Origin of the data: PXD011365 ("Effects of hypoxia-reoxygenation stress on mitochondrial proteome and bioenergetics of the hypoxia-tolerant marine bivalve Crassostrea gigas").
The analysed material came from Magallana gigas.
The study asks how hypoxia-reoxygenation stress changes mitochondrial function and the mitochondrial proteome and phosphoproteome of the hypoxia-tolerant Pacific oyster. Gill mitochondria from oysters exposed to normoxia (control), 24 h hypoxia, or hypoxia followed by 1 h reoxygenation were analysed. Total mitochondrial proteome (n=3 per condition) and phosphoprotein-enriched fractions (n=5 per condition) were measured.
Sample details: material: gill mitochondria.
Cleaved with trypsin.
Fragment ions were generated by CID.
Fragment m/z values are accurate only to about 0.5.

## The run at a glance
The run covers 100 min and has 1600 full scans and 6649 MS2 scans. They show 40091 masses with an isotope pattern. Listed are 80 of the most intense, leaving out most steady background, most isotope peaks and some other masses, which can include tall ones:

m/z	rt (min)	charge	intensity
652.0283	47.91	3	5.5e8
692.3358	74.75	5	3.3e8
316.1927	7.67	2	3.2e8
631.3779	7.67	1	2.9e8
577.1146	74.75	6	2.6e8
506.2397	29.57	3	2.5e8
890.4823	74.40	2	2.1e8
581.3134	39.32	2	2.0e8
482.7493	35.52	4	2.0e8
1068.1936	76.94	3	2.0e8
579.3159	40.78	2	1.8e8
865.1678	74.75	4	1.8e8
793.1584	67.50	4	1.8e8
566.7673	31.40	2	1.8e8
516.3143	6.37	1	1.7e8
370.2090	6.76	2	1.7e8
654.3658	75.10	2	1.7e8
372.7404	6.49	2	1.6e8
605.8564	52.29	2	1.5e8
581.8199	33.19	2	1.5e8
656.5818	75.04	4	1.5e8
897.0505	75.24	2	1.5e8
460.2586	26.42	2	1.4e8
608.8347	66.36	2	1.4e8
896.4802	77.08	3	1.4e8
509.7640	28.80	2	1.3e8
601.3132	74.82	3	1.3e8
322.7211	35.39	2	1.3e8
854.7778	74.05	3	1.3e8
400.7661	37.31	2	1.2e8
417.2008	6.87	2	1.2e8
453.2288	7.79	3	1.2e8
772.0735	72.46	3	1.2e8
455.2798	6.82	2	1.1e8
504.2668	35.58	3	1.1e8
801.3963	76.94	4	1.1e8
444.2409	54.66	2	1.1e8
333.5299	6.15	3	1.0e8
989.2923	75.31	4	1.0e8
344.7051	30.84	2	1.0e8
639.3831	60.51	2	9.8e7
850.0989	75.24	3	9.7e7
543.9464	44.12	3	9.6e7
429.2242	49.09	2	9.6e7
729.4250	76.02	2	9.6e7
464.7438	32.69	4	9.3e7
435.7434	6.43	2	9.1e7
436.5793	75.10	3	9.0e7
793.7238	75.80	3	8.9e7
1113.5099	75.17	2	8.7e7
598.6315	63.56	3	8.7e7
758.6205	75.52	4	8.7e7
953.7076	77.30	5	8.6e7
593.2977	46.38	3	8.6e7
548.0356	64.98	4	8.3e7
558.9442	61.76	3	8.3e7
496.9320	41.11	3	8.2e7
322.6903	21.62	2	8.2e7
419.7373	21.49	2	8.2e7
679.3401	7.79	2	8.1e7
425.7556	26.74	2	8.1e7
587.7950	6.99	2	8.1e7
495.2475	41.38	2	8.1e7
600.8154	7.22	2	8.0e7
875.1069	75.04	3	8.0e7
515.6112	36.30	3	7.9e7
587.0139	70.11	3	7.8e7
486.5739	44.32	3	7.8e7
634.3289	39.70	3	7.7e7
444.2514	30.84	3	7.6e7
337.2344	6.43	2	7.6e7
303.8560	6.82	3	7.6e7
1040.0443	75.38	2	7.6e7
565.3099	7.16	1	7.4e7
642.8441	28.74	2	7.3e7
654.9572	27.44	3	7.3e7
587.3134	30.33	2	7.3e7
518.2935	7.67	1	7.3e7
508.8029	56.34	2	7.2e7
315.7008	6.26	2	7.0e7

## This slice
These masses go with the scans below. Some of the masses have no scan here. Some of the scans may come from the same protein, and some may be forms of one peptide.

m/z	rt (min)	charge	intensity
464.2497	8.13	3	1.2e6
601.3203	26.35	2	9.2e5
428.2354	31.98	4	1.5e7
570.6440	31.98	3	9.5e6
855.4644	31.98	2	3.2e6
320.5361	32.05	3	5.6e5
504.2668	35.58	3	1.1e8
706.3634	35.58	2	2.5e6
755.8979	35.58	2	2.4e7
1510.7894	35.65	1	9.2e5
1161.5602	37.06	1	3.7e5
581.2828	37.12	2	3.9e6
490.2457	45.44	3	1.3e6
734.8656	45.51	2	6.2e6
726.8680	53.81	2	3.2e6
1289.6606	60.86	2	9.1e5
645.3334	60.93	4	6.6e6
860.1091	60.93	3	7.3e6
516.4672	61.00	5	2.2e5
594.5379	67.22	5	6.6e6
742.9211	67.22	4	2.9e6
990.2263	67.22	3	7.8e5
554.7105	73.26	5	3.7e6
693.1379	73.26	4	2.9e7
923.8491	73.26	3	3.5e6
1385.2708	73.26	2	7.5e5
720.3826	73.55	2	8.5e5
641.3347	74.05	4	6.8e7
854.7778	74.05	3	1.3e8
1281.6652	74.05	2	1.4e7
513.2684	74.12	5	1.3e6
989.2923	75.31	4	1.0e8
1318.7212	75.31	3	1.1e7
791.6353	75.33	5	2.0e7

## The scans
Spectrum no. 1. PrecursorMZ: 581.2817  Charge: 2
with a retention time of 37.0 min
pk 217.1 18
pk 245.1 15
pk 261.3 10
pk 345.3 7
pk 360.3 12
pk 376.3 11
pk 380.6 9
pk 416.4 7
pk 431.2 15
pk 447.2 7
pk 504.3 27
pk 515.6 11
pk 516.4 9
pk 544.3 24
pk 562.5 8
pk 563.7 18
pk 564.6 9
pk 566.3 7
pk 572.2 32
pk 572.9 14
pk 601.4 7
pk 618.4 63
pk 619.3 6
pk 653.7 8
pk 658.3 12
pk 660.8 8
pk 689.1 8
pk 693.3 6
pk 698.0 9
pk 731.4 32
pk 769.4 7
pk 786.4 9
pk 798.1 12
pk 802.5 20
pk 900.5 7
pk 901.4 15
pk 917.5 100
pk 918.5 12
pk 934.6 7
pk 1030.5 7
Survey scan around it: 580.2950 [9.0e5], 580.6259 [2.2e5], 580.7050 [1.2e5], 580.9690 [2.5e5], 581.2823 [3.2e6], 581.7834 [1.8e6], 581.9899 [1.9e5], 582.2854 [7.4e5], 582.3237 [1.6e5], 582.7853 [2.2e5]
What each peak is: 261.3 y2 +NK, 376.3 y3 +D, 447.2 y4 +A, 504.3 y5 +G, 618.4 y6 +N, 731.4 y7 +L, 802.5 y8 +A, 917.5 y9 +D, 1030.5 y10 +L, 245.1 b2 +ML, 360.3 b3 +D, 431.2 b4 +A, 544.3 b5 +L, 658.3 b6 +N, 786.4 b8 +GA, 901.4 b9 +D, 601.4 y6-NH3, 900.5 y9-NH3, 769.4 b8-NH3, 217.1 a2, 572.2 prec-H2O 2+, 619.3 y6 13C, 918.5 y9 13C
Hits: {"MLDALNGADNK": 0.99}

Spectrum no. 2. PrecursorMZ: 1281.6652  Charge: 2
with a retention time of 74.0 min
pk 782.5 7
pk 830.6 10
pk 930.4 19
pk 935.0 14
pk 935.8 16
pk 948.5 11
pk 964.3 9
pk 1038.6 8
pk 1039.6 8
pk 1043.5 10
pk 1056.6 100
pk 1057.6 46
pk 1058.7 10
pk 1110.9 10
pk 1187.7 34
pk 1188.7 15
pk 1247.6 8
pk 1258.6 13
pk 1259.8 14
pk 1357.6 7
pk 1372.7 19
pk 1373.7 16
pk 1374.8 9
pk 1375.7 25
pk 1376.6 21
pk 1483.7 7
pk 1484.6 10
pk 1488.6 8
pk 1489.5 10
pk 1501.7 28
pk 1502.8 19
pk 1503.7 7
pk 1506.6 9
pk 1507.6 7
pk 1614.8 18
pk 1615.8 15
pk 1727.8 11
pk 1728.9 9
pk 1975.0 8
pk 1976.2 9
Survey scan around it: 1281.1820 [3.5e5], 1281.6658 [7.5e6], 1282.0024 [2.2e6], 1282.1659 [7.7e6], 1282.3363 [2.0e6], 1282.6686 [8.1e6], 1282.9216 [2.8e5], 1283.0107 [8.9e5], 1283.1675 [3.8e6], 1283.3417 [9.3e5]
What each peak is: 830.6 y7, 1056.6 y9 +PE, 1187.7 y10 +M, 1258.6 y11 +A, 1372.7 y12 +N, 1501.7 y13 +E, 1614.8 y14 +I, 1727.8 y15 +L, 964.3 y17 2+ +AQ, 948.5 b8, 1375.7 b12, 1506.6 b13 +M, 1038.6 y9-H2O, 1039.6 y9-NH3, 1483.7 y13-H2O, 1484.6 y13-NH3, 930.4 b8-H2O, 1043.5 b9-H2O, 1357.6 b12-H2O, 1488.6 b13-H2O, 1057.6 y9 13C, 1188.7 y10 13C, 1373.7 y12 13C, 1376.6 b12 13C, 1502.8 y13 13C, 1507.6 b13 13C, 1615.8 y14 13C, 1728.9 y15 13C
Hits: {"TIEYEAQLIENAMPELQSNIKK": 0.90}

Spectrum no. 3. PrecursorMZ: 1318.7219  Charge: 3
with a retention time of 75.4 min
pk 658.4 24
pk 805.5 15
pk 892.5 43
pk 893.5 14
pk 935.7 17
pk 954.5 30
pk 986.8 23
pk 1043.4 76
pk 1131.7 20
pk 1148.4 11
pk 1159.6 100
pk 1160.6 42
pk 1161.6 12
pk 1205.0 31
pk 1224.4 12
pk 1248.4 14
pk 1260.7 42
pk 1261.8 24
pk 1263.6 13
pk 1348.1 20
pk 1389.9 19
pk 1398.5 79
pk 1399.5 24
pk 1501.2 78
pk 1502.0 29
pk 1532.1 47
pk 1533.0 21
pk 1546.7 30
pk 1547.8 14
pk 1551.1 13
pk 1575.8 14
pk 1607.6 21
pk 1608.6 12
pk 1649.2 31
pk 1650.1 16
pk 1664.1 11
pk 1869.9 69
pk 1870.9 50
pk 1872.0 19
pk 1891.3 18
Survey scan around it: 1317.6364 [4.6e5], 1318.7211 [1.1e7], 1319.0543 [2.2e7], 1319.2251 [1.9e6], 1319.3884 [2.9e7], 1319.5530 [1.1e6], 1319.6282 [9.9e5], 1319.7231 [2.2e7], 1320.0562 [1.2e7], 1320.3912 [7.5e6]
What each peak is: 658.4 y5, 805.5 y6 +F, 892.5 y7 +S, 1159.6 y10 +PAV, 1260.7 y11 +T, 1546.7 y14 +SQA, 1869.9 y17 +PLL, 1501.2 y29 2+, 1607.6 y31 2+ +NV, 1664.1 y32 2+ +I, 954.5 b9, 1263.6 b12 +PVI, 986.8 b20 2+, 1043.4 b21 2+ +I, 1148.4 b23 2+ +PL, 1205.0 b24 2+ +L, 1248.4 b25 2+ +S, 1348.1 b27 2+ +QA, 1398.5 b28 2+ +T, 1532.1 b31 2+ +PAV, 1575.8 b32 2+ +S, 1649.2 b33 2+ +F, 935.7 y17 2+ or y27 3+, 893.5 y7 13C, 1160.6 y10 13C, 1261.8 y11 13C, 1547.8 y14 13C, 1870.9 y17 13C
Hits: {"GLDVDKINVPVIGGHSGVTIIPLLSQATPAVSFPQEER": 0.90}

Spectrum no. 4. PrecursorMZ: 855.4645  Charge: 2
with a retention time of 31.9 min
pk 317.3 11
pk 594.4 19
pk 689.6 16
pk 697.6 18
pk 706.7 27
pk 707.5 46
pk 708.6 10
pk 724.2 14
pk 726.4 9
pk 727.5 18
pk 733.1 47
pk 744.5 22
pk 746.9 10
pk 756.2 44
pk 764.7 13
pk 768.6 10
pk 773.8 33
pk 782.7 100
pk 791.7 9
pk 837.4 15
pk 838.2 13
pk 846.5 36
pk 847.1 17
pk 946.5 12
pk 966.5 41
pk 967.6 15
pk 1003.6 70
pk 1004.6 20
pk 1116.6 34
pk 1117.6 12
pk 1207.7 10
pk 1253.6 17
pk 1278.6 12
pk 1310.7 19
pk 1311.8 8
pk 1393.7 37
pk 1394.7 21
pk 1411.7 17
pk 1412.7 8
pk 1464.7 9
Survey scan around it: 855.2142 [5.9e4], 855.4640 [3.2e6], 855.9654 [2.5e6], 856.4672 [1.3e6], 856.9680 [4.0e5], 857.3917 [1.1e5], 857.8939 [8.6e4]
What each peak is: 317.3 y3 +AVK, 744.5 y7, 946.5 y9 +SD, 1003.6 y10 +G, 1116.6 y11 +L, 1253.6 y12 +H, 1310.7 y13 +G, 1411.7 y14 +T, 706.7 y14 2+, 756.2 y15 2+ +V, 594.4 b6, 707.5 b7 +L, 764.7 b8 +G, 966.5 b10 +SD, 1207.7 b12 +QL, 1278.6 b13 +A, 1393.7 b14 +D, 1464.7 b15 +A, 733.1 b15 2+, 782.7 b16 2+ +V, 726.4 y7-H2O, 727.5 y7-NH3, 689.6 b7-H2O, 697.6 b14 2+ or y14-H2O 2+, 846.5 prec-H2O 2+, 708.6 b7 13C, 967.6 b10 13C, 1004.6 y10 13C, 1117.6 y11 13C, 1311.8 y13 13C, 1394.7 b14 13C, 1412.7 y14 13C
Hits: {"AKVTGHLGSDQLADAVK": 0.99}

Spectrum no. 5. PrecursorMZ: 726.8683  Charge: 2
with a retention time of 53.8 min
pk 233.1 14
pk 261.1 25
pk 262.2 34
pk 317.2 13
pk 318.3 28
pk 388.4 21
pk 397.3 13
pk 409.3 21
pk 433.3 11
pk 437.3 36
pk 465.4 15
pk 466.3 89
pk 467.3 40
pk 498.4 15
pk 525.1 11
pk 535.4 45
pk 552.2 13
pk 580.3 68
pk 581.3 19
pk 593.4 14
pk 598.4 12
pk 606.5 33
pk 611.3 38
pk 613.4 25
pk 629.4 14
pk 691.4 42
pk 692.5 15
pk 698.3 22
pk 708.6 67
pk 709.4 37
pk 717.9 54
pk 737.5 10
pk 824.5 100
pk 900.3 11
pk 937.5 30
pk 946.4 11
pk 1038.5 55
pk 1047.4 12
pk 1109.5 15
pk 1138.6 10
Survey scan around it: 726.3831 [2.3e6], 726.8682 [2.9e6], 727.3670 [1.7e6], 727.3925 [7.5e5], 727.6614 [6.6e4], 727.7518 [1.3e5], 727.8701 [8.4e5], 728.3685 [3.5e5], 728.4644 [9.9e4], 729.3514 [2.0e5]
What each peak is: 317.2 y3 +AAR, 388.4 y4 +A, 535.4 y5 +F, 606.5 y6 +A, 737.5 y7 +M, 824.5 y8 +S, 937.5 y9 +L, 1038.5 y10 +T, 1109.5 y11 +A, 691.4 y15 2+, 629.4 b8, 397.3 b6-H2O, 498.4 b7-H2O, 611.3 b8-H2O, 698.3 b9-H2O, 900.3 b11-H2O, 717.9 prec-H2O 2+
Hits: {"AGAGSATLSMAFAAAR": 0.99}

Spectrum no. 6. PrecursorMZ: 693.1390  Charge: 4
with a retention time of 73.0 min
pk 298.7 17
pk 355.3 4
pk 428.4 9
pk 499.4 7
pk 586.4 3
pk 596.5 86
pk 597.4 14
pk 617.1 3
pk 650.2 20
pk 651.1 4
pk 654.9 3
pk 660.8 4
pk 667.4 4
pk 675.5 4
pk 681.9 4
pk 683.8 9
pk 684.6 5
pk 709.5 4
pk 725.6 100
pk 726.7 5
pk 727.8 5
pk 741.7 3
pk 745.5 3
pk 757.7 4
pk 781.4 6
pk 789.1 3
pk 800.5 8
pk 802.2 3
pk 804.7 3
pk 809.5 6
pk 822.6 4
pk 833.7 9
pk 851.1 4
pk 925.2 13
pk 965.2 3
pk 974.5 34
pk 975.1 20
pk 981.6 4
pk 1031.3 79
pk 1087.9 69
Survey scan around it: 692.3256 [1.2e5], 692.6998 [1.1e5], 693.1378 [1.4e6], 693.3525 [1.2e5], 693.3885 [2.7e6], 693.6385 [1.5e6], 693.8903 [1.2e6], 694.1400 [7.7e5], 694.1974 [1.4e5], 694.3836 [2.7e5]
What each peak is: 428.4 y4, 499.4 y5 +A, 596.5 y6 +P, 298.7 y6 2+, 709.5 y7 +I, 355.3 y7 2+, 822.6 y8 +L, 925.2 b19 2+, 974.5 b20 2+ +V, 650.2 b20 3+, 1031.3 b21 2+ +L, 1087.9 b22 2+ +I, 725.6 b22 3+, 800.5 b25 3+ +PAG, 833.7 b26 3+ +V, 597.4 y6 13C
Hits: {"VTGHLGSDQLADAVKGADLVLIPAGVPR": 0.90}

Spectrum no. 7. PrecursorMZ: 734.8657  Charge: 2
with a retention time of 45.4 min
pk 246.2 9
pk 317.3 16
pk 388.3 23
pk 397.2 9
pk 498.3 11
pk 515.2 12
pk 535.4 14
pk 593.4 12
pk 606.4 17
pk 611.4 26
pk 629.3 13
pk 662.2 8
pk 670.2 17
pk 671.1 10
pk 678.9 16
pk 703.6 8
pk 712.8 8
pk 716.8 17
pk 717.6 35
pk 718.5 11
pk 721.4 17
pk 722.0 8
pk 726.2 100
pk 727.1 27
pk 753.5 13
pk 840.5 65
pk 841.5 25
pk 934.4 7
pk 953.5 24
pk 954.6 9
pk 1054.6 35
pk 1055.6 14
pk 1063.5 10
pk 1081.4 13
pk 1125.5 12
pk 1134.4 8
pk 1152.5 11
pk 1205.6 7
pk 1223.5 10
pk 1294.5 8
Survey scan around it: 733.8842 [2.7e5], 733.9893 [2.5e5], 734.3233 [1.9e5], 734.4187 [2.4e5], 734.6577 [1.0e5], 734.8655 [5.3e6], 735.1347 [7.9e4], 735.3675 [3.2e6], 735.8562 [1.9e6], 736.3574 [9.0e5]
Against scan 5, the neutral mass is about 15.99 Da heavier. The peaks in common include that scan's b8, y3, y4, y5 and y6. Moved by the same mass: that scan's y7 to 753.5, y8 to 840.5, y9 to 953.5, y10 to 1054.6, y11 to 1125.5.
What each peak is: 246.2 y2 +AR, 317.3 y3 +A, 388.3 y4 +A, 535.4 y5 +F, 606.4 y6 +A, 753.5 y7 +M[+15.9949], 840.5 y8 +S, 953.5 y9 +L, 1054.6 y10 +T, 1125.5 y11 +A, 629.3 b8, 934.4 b11 +SM[+15.9949]A, 1152.5 b13 +FA, 1294.5 b15 +AA, 397.2 b6-H2O, 498.3 b7-H2O, 611.4 b8-H2O, 1063.5 b12-H2O, 1205.6 b14-H2O, 726.2 prec-H2O 2+, 841.5 y8 13C, 954.6 y9 13C, 1055.6 y10 13C
Hits: {"AGAGSATLSM[+15.9949]AFAAAR": 0.99}

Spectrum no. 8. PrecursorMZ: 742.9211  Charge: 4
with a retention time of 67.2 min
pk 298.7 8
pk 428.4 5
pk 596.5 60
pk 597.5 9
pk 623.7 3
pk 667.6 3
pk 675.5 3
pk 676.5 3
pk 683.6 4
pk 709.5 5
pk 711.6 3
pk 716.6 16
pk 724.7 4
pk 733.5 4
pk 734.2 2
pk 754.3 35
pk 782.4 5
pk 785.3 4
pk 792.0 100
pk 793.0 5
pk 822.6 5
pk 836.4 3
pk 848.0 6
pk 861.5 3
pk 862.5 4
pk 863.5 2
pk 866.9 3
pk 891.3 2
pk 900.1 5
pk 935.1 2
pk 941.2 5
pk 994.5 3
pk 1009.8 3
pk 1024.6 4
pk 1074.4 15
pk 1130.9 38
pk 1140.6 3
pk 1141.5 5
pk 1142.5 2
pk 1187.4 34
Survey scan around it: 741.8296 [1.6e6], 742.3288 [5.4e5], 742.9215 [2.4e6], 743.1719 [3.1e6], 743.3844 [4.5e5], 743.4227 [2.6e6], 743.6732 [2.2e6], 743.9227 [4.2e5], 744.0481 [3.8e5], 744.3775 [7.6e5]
Against scan 6, this peptide measures about 199.13 Da heavier. Shared peaks include scan 6's y4, y6, y6 2+, y7 and y8. Shifted by that mass, divided by the ion's charge: scan 6's b19 2+ to 1024.6 (b21 2+ here), b20 2+ to 1074.4 (b22 2+ here), b20 3+ to 716.6 (b22 3+ here), b21 2+ to 1130.9 (b23 2+ here), b22 2+ to 1187.4 (b24 2+ here).
What each peak is: 428.4 y4, 596.5 y6 +PA, 298.7 y6 2+, 709.5 y7 +I, 822.6 y8 +L, 782.4 b16 2+, 1024.6 b21 2+, 1074.4 b22 2+ +V, 716.6 b22 3+, 1130.9 b23 2+ +L, 754.3 b23 3+, 1187.4 b24 2+ +I, 792.0 b24 3+, 597.5 y6 13C
Hits: {"AKVTGHLGSDQLADAVKGADLVLIPAGVPR": 0.90}

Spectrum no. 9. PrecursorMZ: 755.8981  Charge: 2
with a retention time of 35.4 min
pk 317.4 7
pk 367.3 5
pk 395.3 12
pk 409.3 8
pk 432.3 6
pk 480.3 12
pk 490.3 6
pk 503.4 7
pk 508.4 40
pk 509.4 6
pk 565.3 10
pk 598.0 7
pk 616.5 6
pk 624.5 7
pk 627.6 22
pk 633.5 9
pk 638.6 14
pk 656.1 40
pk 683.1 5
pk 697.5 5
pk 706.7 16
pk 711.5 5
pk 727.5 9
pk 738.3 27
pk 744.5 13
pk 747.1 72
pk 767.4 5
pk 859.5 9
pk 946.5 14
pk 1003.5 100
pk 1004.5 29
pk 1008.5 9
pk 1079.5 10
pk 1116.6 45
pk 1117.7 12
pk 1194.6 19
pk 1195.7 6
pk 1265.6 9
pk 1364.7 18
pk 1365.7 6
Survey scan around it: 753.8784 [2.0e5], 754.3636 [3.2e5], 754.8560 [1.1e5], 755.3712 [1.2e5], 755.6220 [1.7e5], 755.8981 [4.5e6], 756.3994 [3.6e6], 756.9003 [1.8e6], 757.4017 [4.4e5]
Compared with scan 4, this peptide measures about 199.13 Da lighter. Recurring here: that scan's y3, y7, y9, y10, y11 and y14 2+. Shifted by that mass: scan 4's b6 to 395.3 (b4 here), b7 to 508.4 (b5 here), b8 to 565.3 (b6 here), b10 to 767.4 (b8 here), b12 to 1008.5 (b10 here).
What each peak is: 317.4 y3 +AVK, 432.3 y4 +D, 503.4 y5 +A, 616.5 y6 +L, 744.5 y7 +Q, 859.5 y8 +D, 946.5 y9 +S, 1003.5 y10 +G, 1116.6 y11 +L, 627.6 y12 2+ +H, 656.1 y13 2+ +G, 706.7 y14 2+ +T, 395.3 b4, 508.4 b5 +L, 565.3 b6 +G, 767.4 b8 +SD, 1008.5 b10 +QL, 1079.5 b11 +A, 1194.6 b12 +D, 598.0 b12 2+, 1265.6 b13 +A, 633.5 b13 2+, 1364.7 b14 +V, 683.1 b14 2+, 697.5 y14-H2O 2+, 490.3 b5-H2O, 367.3 a4, 480.3 a5, 747.1 prec-H2O 2+, 509.4 b5 13C, 1004.5 y10 13C, 1117.7 y11 13C, 1195.7 b12 13C, 1365.7 b14 13C
Hits: {"VTGHLGSDQLADAVK": 0.99}

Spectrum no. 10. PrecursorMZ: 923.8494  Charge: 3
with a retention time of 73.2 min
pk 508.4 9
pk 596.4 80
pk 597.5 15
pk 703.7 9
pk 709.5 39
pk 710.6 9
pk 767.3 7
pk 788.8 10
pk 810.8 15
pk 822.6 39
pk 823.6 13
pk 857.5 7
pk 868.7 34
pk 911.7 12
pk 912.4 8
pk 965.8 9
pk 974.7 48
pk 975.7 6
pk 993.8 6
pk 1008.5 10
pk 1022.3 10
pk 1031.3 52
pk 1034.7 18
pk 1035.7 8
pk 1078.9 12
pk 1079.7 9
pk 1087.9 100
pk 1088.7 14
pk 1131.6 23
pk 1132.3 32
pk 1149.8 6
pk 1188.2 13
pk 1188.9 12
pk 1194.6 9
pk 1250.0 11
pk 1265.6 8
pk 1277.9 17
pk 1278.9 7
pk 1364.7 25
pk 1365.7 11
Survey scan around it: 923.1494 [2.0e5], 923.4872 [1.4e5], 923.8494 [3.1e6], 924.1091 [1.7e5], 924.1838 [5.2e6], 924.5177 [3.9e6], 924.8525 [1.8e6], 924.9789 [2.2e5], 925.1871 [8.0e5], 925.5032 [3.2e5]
Same neutral mass as scan 6, in a different charge state and at about the same time. Recurring here: scan 6's b20 2+, b21 2+, b22 2+, y6, y7 and y8.
What each peak is: 596.4 y6, 709.5 y7 +I, 822.6 y8 +L, 1034.7 y10 +LV, 1149.8 y11 +D, 1277.9 y13 +GA, 703.7 y14 2+ +K, 788.8 y16 2+ +AV, 1131.6 y23 2+, 1188.2 y24 2+ +L, 857.5 y26 3+ +GH, 508.4 b5, 767.3 b8 +GSD, 1008.5 b10 +QL, 1194.6 b12 +AD, 1265.6 b13 +A, 1364.7 b14 +V, 810.8 b17 2+ +KGA, 868.7 b18 2+ +D, 974.7 b20 2+ +LV, 1031.3 b21 2+ +L, 1087.9 b22 2+ +I, 1250.0 b26 2+, 965.8 b20-H2O 2+, 1022.3 b21-H2O 2+, 597.5 y6 13C, 710.6 y7 13C, 823.6 y8 13C, 1035.7 y10 13C, 1278.9 y13 13C, 1365.7 b14 13C
Hits: {"VTGHLGSDQLADAVKGADLVLIPAGVPR": 0.99}

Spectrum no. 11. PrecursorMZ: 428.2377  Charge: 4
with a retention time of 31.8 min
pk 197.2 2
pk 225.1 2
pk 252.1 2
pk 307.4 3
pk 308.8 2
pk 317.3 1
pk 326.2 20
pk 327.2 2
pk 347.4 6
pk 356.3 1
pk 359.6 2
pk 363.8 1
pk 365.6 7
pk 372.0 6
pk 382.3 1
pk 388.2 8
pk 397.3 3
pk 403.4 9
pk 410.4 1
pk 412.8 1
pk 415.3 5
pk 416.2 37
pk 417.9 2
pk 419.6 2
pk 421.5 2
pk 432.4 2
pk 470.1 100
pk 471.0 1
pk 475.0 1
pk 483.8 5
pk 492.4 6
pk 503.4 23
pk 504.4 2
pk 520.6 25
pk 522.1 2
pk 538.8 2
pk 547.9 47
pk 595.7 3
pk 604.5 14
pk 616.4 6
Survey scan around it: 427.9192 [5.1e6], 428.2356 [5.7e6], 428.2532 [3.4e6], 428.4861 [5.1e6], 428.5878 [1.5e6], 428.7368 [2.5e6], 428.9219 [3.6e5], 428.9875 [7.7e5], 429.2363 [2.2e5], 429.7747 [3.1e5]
Compared with scan 9, this peptide measures about 199.14 Da heavier. Shared peaks include scan 9's y4, y5 and y6.
What each peak is: 432.4 y4, 503.4 y5 +A, 616.4 y6 +L, 483.8 b10 2+, 547.9 b11 2+ +Q, 604.5 b12 2+ +L, 403.4 b12 3+, 415.3 y4-NH3, 504.4 y5 13C
Hits: {"AKVTGHLGSDQLADAVK": 0.99}

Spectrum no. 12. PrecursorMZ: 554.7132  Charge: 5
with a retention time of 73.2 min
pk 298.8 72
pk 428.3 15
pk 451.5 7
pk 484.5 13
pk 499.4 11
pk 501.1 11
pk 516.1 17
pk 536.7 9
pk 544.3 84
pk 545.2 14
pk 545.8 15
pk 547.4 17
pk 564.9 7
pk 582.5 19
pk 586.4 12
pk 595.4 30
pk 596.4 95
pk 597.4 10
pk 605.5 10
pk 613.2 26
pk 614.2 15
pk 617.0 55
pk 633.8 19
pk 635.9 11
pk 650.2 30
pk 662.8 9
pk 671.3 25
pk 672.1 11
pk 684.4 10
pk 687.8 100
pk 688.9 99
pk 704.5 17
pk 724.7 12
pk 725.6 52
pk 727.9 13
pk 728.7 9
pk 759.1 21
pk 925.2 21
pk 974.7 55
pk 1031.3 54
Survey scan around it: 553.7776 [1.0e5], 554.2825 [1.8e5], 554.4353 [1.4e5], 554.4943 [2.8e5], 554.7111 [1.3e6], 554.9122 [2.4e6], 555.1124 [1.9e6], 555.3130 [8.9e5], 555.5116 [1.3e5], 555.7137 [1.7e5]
The same neutral mass as scan 6, in a different charge state and at about the same time. Recurring here: that scan's b20 2+, b20 3+, b21 2+, b22 3+, y4, y5, y6 and y6 2+.
What each peak is: 428.3 y4, 499.4 y5 +A, 596.4 y6 +P, 298.8 y6 2+, 925.2 b19 2+, 617.0 b19 3+, 974.7 b20 2+ +V, 650.2 b20 3+, 1031.3 b21 2+ +L, 687.8 b21 3+, 725.6 b22 3+ +I, 547.4 b6-H2O, 597.4 y6 13C
Hits: {"VTGHLGSDQLADAVKGADLVLIPAGVPR": 0.90}

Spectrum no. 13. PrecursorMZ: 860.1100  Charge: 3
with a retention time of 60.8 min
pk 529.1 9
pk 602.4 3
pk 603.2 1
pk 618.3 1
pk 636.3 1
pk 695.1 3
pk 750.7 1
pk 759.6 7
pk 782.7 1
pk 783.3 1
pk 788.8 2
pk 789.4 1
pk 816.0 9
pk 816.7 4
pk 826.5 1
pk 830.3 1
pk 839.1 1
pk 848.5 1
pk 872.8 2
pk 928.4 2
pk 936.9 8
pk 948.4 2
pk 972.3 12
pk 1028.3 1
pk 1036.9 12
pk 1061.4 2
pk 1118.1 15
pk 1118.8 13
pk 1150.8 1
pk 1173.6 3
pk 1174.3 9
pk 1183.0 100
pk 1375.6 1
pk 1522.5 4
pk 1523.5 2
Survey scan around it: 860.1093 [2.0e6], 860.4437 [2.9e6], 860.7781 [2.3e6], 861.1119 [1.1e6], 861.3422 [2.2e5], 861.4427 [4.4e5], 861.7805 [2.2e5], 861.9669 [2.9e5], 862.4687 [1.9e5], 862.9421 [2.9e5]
Relative to scan 2, the neutral mass is about 15.99 Da heavier. Shared peaks include scan 2's b8 and b12. Moved by the same mass, divided by the ion's charge: that scan's b13 to 1522.5, y17 2+ to 972.3.
What each peak is: 529.1 y9 2+, 602.4 y10 2+ +M[+15.9949], 695.1 y12 2+ +NA, 759.6 y13 2+ +E, 816.0 y14 2+ +I, 872.8 y15 2+ +L, 936.9 y16 2+ +Q, 972.3 y17 2+ +A, 1036.9 y18 2+ +E, 1118.1 y19 2+ +Y, 1183.0 y20 2+ +E, 948.4 b8, 1375.6 b12, 1522.5 b13 +M[+15.9949], 1523.5 b13 13C
Hits: {"TIEYEAQLIENAM[+15.9949]PELQSNIKK": 0.99}

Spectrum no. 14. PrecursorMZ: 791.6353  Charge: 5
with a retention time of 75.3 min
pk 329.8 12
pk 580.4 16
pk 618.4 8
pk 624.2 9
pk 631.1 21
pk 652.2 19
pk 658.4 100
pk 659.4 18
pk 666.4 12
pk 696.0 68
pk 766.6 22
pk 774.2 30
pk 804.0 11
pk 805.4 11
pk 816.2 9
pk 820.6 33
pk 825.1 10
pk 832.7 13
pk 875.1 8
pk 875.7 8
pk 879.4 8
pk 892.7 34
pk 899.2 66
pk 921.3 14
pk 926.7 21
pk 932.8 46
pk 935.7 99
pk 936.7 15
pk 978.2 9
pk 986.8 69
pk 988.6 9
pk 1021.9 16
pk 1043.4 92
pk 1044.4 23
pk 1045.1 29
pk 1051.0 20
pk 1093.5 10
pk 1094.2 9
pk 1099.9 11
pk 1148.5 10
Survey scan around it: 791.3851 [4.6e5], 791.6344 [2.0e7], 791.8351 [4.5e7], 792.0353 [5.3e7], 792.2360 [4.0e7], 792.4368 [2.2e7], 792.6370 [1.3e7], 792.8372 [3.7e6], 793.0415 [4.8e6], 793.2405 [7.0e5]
The same neutral mass as scan 3, in a different charge state and at about the same time. Shared peaks include scan 3's b20 2+, b21 2+, y5, y6 and y7.
What each peak is: 658.4 y5, 329.8 y5 2+, 805.4 y6 +F, 892.7 y7 +S, 580.4 y10 2+ +PAV, 631.1 y11 2+ +T, 666.4 y12 2+ +A, 774.2 y14 2+ +SQ, 879.4 b18 2+, 986.8 b20 2+ +TI, 1043.4 b21 2+ +I, 696.0 b21 3+, 832.7 b25 3+, 899.2 b27 3+ +QA, 932.8 b28 3+ +T, 1021.9 b31 3+ +PAV, 1051.0 b32 3+ +S, 921.3 b19-H2O 2+, 935.7 y27 3+ or y17 2+, 1148.5 b23 2+ or y21 2+, 659.4 y5 13C
Hits: {"GLDVDKINVPVIGGHSGVTIIPLLSQATPAVSFPQEER": 0.90}

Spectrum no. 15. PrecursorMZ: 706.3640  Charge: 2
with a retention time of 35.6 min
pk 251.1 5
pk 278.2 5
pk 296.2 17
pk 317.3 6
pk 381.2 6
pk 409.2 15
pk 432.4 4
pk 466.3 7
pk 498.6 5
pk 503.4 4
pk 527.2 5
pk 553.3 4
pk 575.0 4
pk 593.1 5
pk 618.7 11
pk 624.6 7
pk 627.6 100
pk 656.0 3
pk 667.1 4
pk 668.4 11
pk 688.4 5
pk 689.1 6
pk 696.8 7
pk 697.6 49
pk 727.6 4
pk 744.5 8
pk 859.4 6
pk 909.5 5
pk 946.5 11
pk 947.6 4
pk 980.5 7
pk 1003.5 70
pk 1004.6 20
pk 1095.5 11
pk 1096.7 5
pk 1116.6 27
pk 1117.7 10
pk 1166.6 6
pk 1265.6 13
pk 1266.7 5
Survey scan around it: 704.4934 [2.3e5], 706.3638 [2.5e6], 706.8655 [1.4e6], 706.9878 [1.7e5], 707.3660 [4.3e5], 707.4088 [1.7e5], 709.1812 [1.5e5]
Against scan 9, the neutral mass is about 99.07 Da lighter. The two peak together, so the shorter may have broken off the longer in the ion source. The peaks in common include scan 9's y5, y7, y8, y9, y10, y11, y12 2+ and y13 2+. Moved by the same mass: that scan's b4 to 296.2 (b3 here), b5 to 409.2 (b4 here), b6 to 466.3 (b5 here), b8 to 668.4 (b7 here), b10 to 909.5 (b9 here).
What each peak is: 317.3 y3 +AVK, 432.4 y4 +D, 503.4 y5 +A, 744.5 y7 +QL, 859.4 y8 +D, 946.5 y9 +S, 1003.5 y10 +G, 1116.6 y11 +L, 627.6 y12 2+ +H, 656.0 y13 2+ +G, 296.2 b3 +TGH, 409.2 b4 +L, 466.3 b5 +G, 553.3 b6 +S, 668.4 b7 +D, 909.5 b9 +QL, 980.5 b10 +A, 1095.5 b11 +D, 1166.6 b12 +A, 1265.6 b13 +V, 727.6 y7-NH3, 278.2 b3-H2O, 381.2 a4, 697.6 prec-H2O 2+, 947.6 y9 13C, 1004.6 y10 13C, 1117.7 y11 13C, 1266.7 b13 13C
Hits: {"TGHLGSDQLADAVK": 0.99}

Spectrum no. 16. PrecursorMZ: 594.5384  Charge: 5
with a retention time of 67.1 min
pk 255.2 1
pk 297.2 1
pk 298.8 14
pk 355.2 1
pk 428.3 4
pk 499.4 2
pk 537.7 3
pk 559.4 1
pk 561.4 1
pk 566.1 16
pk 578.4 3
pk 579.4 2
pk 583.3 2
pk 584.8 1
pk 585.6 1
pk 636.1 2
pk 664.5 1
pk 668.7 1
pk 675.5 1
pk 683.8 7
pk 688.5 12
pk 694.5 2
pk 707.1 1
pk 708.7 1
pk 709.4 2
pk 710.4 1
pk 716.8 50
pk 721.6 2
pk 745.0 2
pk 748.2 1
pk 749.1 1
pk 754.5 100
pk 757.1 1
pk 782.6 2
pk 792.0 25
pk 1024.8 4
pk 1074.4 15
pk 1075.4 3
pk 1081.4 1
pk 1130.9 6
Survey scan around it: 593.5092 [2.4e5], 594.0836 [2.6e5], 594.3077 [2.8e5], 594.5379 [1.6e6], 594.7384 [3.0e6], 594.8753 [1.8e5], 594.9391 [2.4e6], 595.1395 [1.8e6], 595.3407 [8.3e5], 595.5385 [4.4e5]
The same neutral mass as scan 8, in a different charge state and at about the same time. The peaks in common include that scan's b21 2+, b22 2+, b22 3+, b23 2+, b23 3+, b24 3+, y4 and y6 2+.
What each peak is: 428.3 y4, 499.4 y5 +A, 298.8 y6 2+ +P, 782.6 b16 2+, 1024.8 b21 2+, 1074.4 b22 2+ +V, 716.8 b22 3+, 1130.9 b23 2+ +L, 754.5 b23 3+, 792.0 b24 3+ +I, 578.4 y6-H2O, 688.5 b14-H2O 2+
Hits: {"AKVTGHLGSDQLADAVKGADLVLIPAGVPR": 0.90}

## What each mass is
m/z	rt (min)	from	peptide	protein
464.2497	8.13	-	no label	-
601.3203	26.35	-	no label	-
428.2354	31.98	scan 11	AKVTGHLGSDQLADAVK	Malate dehydrogenase, mitochondrial (K1R4Z3)
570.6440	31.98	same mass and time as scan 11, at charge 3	AKVTGHLGSDQLADAVK	Malate dehydrogenase, mitochondrial (K1R4Z3)
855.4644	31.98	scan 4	AKVTGHLGSDQLADAVK	Malate dehydrogenase, mitochondrial (K1R4Z3)
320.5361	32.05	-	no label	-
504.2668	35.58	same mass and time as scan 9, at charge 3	VTGHLGSDQLADAVK	Malate dehydrogenase, mitochondrial (K1R4Z3)
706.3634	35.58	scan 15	TGHLGSDQLADAVK	Malate dehydrogenase, mitochondrial (K1R4Z3)
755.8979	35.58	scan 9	VTGHLGSDQLADAVK	Malate dehydrogenase, mitochondrial (K1R4Z3)
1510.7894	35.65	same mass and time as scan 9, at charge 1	VTGHLGSDQLADAVK	Malate dehydrogenase, mitochondrial (K1R4Z3)
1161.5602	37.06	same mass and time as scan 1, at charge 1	MLDALNGADNK	Malate dehydrogenase, mitochondrial (K1R4Z3)
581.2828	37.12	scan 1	MLDALNGADNK	Malate dehydrogenase, mitochondrial (K1R4Z3)
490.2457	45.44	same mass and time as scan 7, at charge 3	AGAGSATLSM[+15.9949]AFAAAR	Malate dehydrogenase, mitochondrial (K1R4Z3)
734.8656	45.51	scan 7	AGAGSATLSM[+15.9949]AFAAAR	Malate dehydrogenase, mitochondrial (K1R4Z3)
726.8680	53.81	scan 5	AGAGSATLSMAFAAAR	Malate dehydrogenase, mitochondrial (K1R4Z3)
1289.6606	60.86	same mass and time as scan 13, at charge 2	TIEYEAQLIENAM[+15.9949]PELQSNIKK	Malate dehydrogenase, mitochondrial (K1R4Z3)
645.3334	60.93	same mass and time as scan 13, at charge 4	TIEYEAQLIENAM[+15.9949]PELQSNIKK	Malate dehydrogenase, mitochondrial (K1R4Z3)
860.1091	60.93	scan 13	TIEYEAQLIENAM[+15.9949]PELQSNIKK	Malate dehydrogenase, mitochondrial (K1R4Z3)
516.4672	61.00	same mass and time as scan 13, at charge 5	TIEYEAQLIENAM[+15.9949]PELQSNIKK	Malate dehydrogenase, mitochondrial (K1R4Z3)
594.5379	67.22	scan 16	AKVTGHLGSDQLADAVKGADLVLIPAGVPR	Malate dehydrogenase, mitochondrial (K1R4Z3)
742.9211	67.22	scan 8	AKVTGHLGSDQLADAVKGADLVLIPAGVPR	Malate dehydrogenase, mitochondrial (K1R4Z3)
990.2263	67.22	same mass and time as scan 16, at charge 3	AKVTGHLGSDQLADAVKGADLVLIPAGVPR	Malate dehydrogenase, mitochondrial (K1R4Z3)
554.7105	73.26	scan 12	VTGHLGSDQLADAVKGADLVLIPAGVPR	Malate dehydrogenase, mitochondrial (K1R4Z3)
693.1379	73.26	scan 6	VTGHLGSDQLADAVKGADLVLIPAGVPR	Malate dehydrogenase, mitochondrial (K1R4Z3)
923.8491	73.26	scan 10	VTGHLGSDQLADAVKGADLVLIPAGVPR	Malate dehydrogenase, mitochondrial (K1R4Z3)
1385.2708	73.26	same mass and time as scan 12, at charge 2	VTGHLGSDQLADAVKGADLVLIPAGVPR	Malate dehydrogenase, mitochondrial (K1R4Z3)
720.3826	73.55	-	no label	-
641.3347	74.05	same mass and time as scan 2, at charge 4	TIEYEAQLIENAMPELQSNIKK	Malate dehydrogenase, mitochondrial (K1R4Z3)
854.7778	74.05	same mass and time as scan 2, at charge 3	TIEYEAQLIENAMPELQSNIKK	Malate dehydrogenase, mitochondrial (K1R4Z3)
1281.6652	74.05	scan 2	TIEYEAQLIENAMPELQSNIKK	Malate dehydrogenase, mitochondrial (K1R4Z3)
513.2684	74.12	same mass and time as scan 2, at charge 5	TIEYEAQLIENAMPELQSNIKK	Malate dehydrogenase, mitochondrial (K1R4Z3)
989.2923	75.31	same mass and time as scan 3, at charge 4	GLDVDKINVPVIGGHSGVTIIPLLSQATPAVSFPQEER	Malate dehydrogenase, mitochondrial (K1R4Z3)
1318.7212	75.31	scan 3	GLDVDKINVPVIGGHSGVTIIPLLSQATPAVSFPQEER	Malate dehydrogenase, mitochondrial (K1R4Z3)
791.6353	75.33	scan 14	GLDVDKINVPVIGGHSGVTIIPLLSQATPAVSFPQEER	Malate dehydrogenase, mitochondrial (K1R4Z3)

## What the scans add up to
- Scans 1, 2, 3, 4, 5, 6, 7, 8, 9, 10, 11, 12, 13, 14, 15 and 16: 9 peptides of Malate dehydrogenase, mitochondrial (CGI_10015004, K1R4Z3, Magallana gigas). These scans cover residues 17-46, 130-167, 186-201, 206-216 and 252-273 of its 280 residues.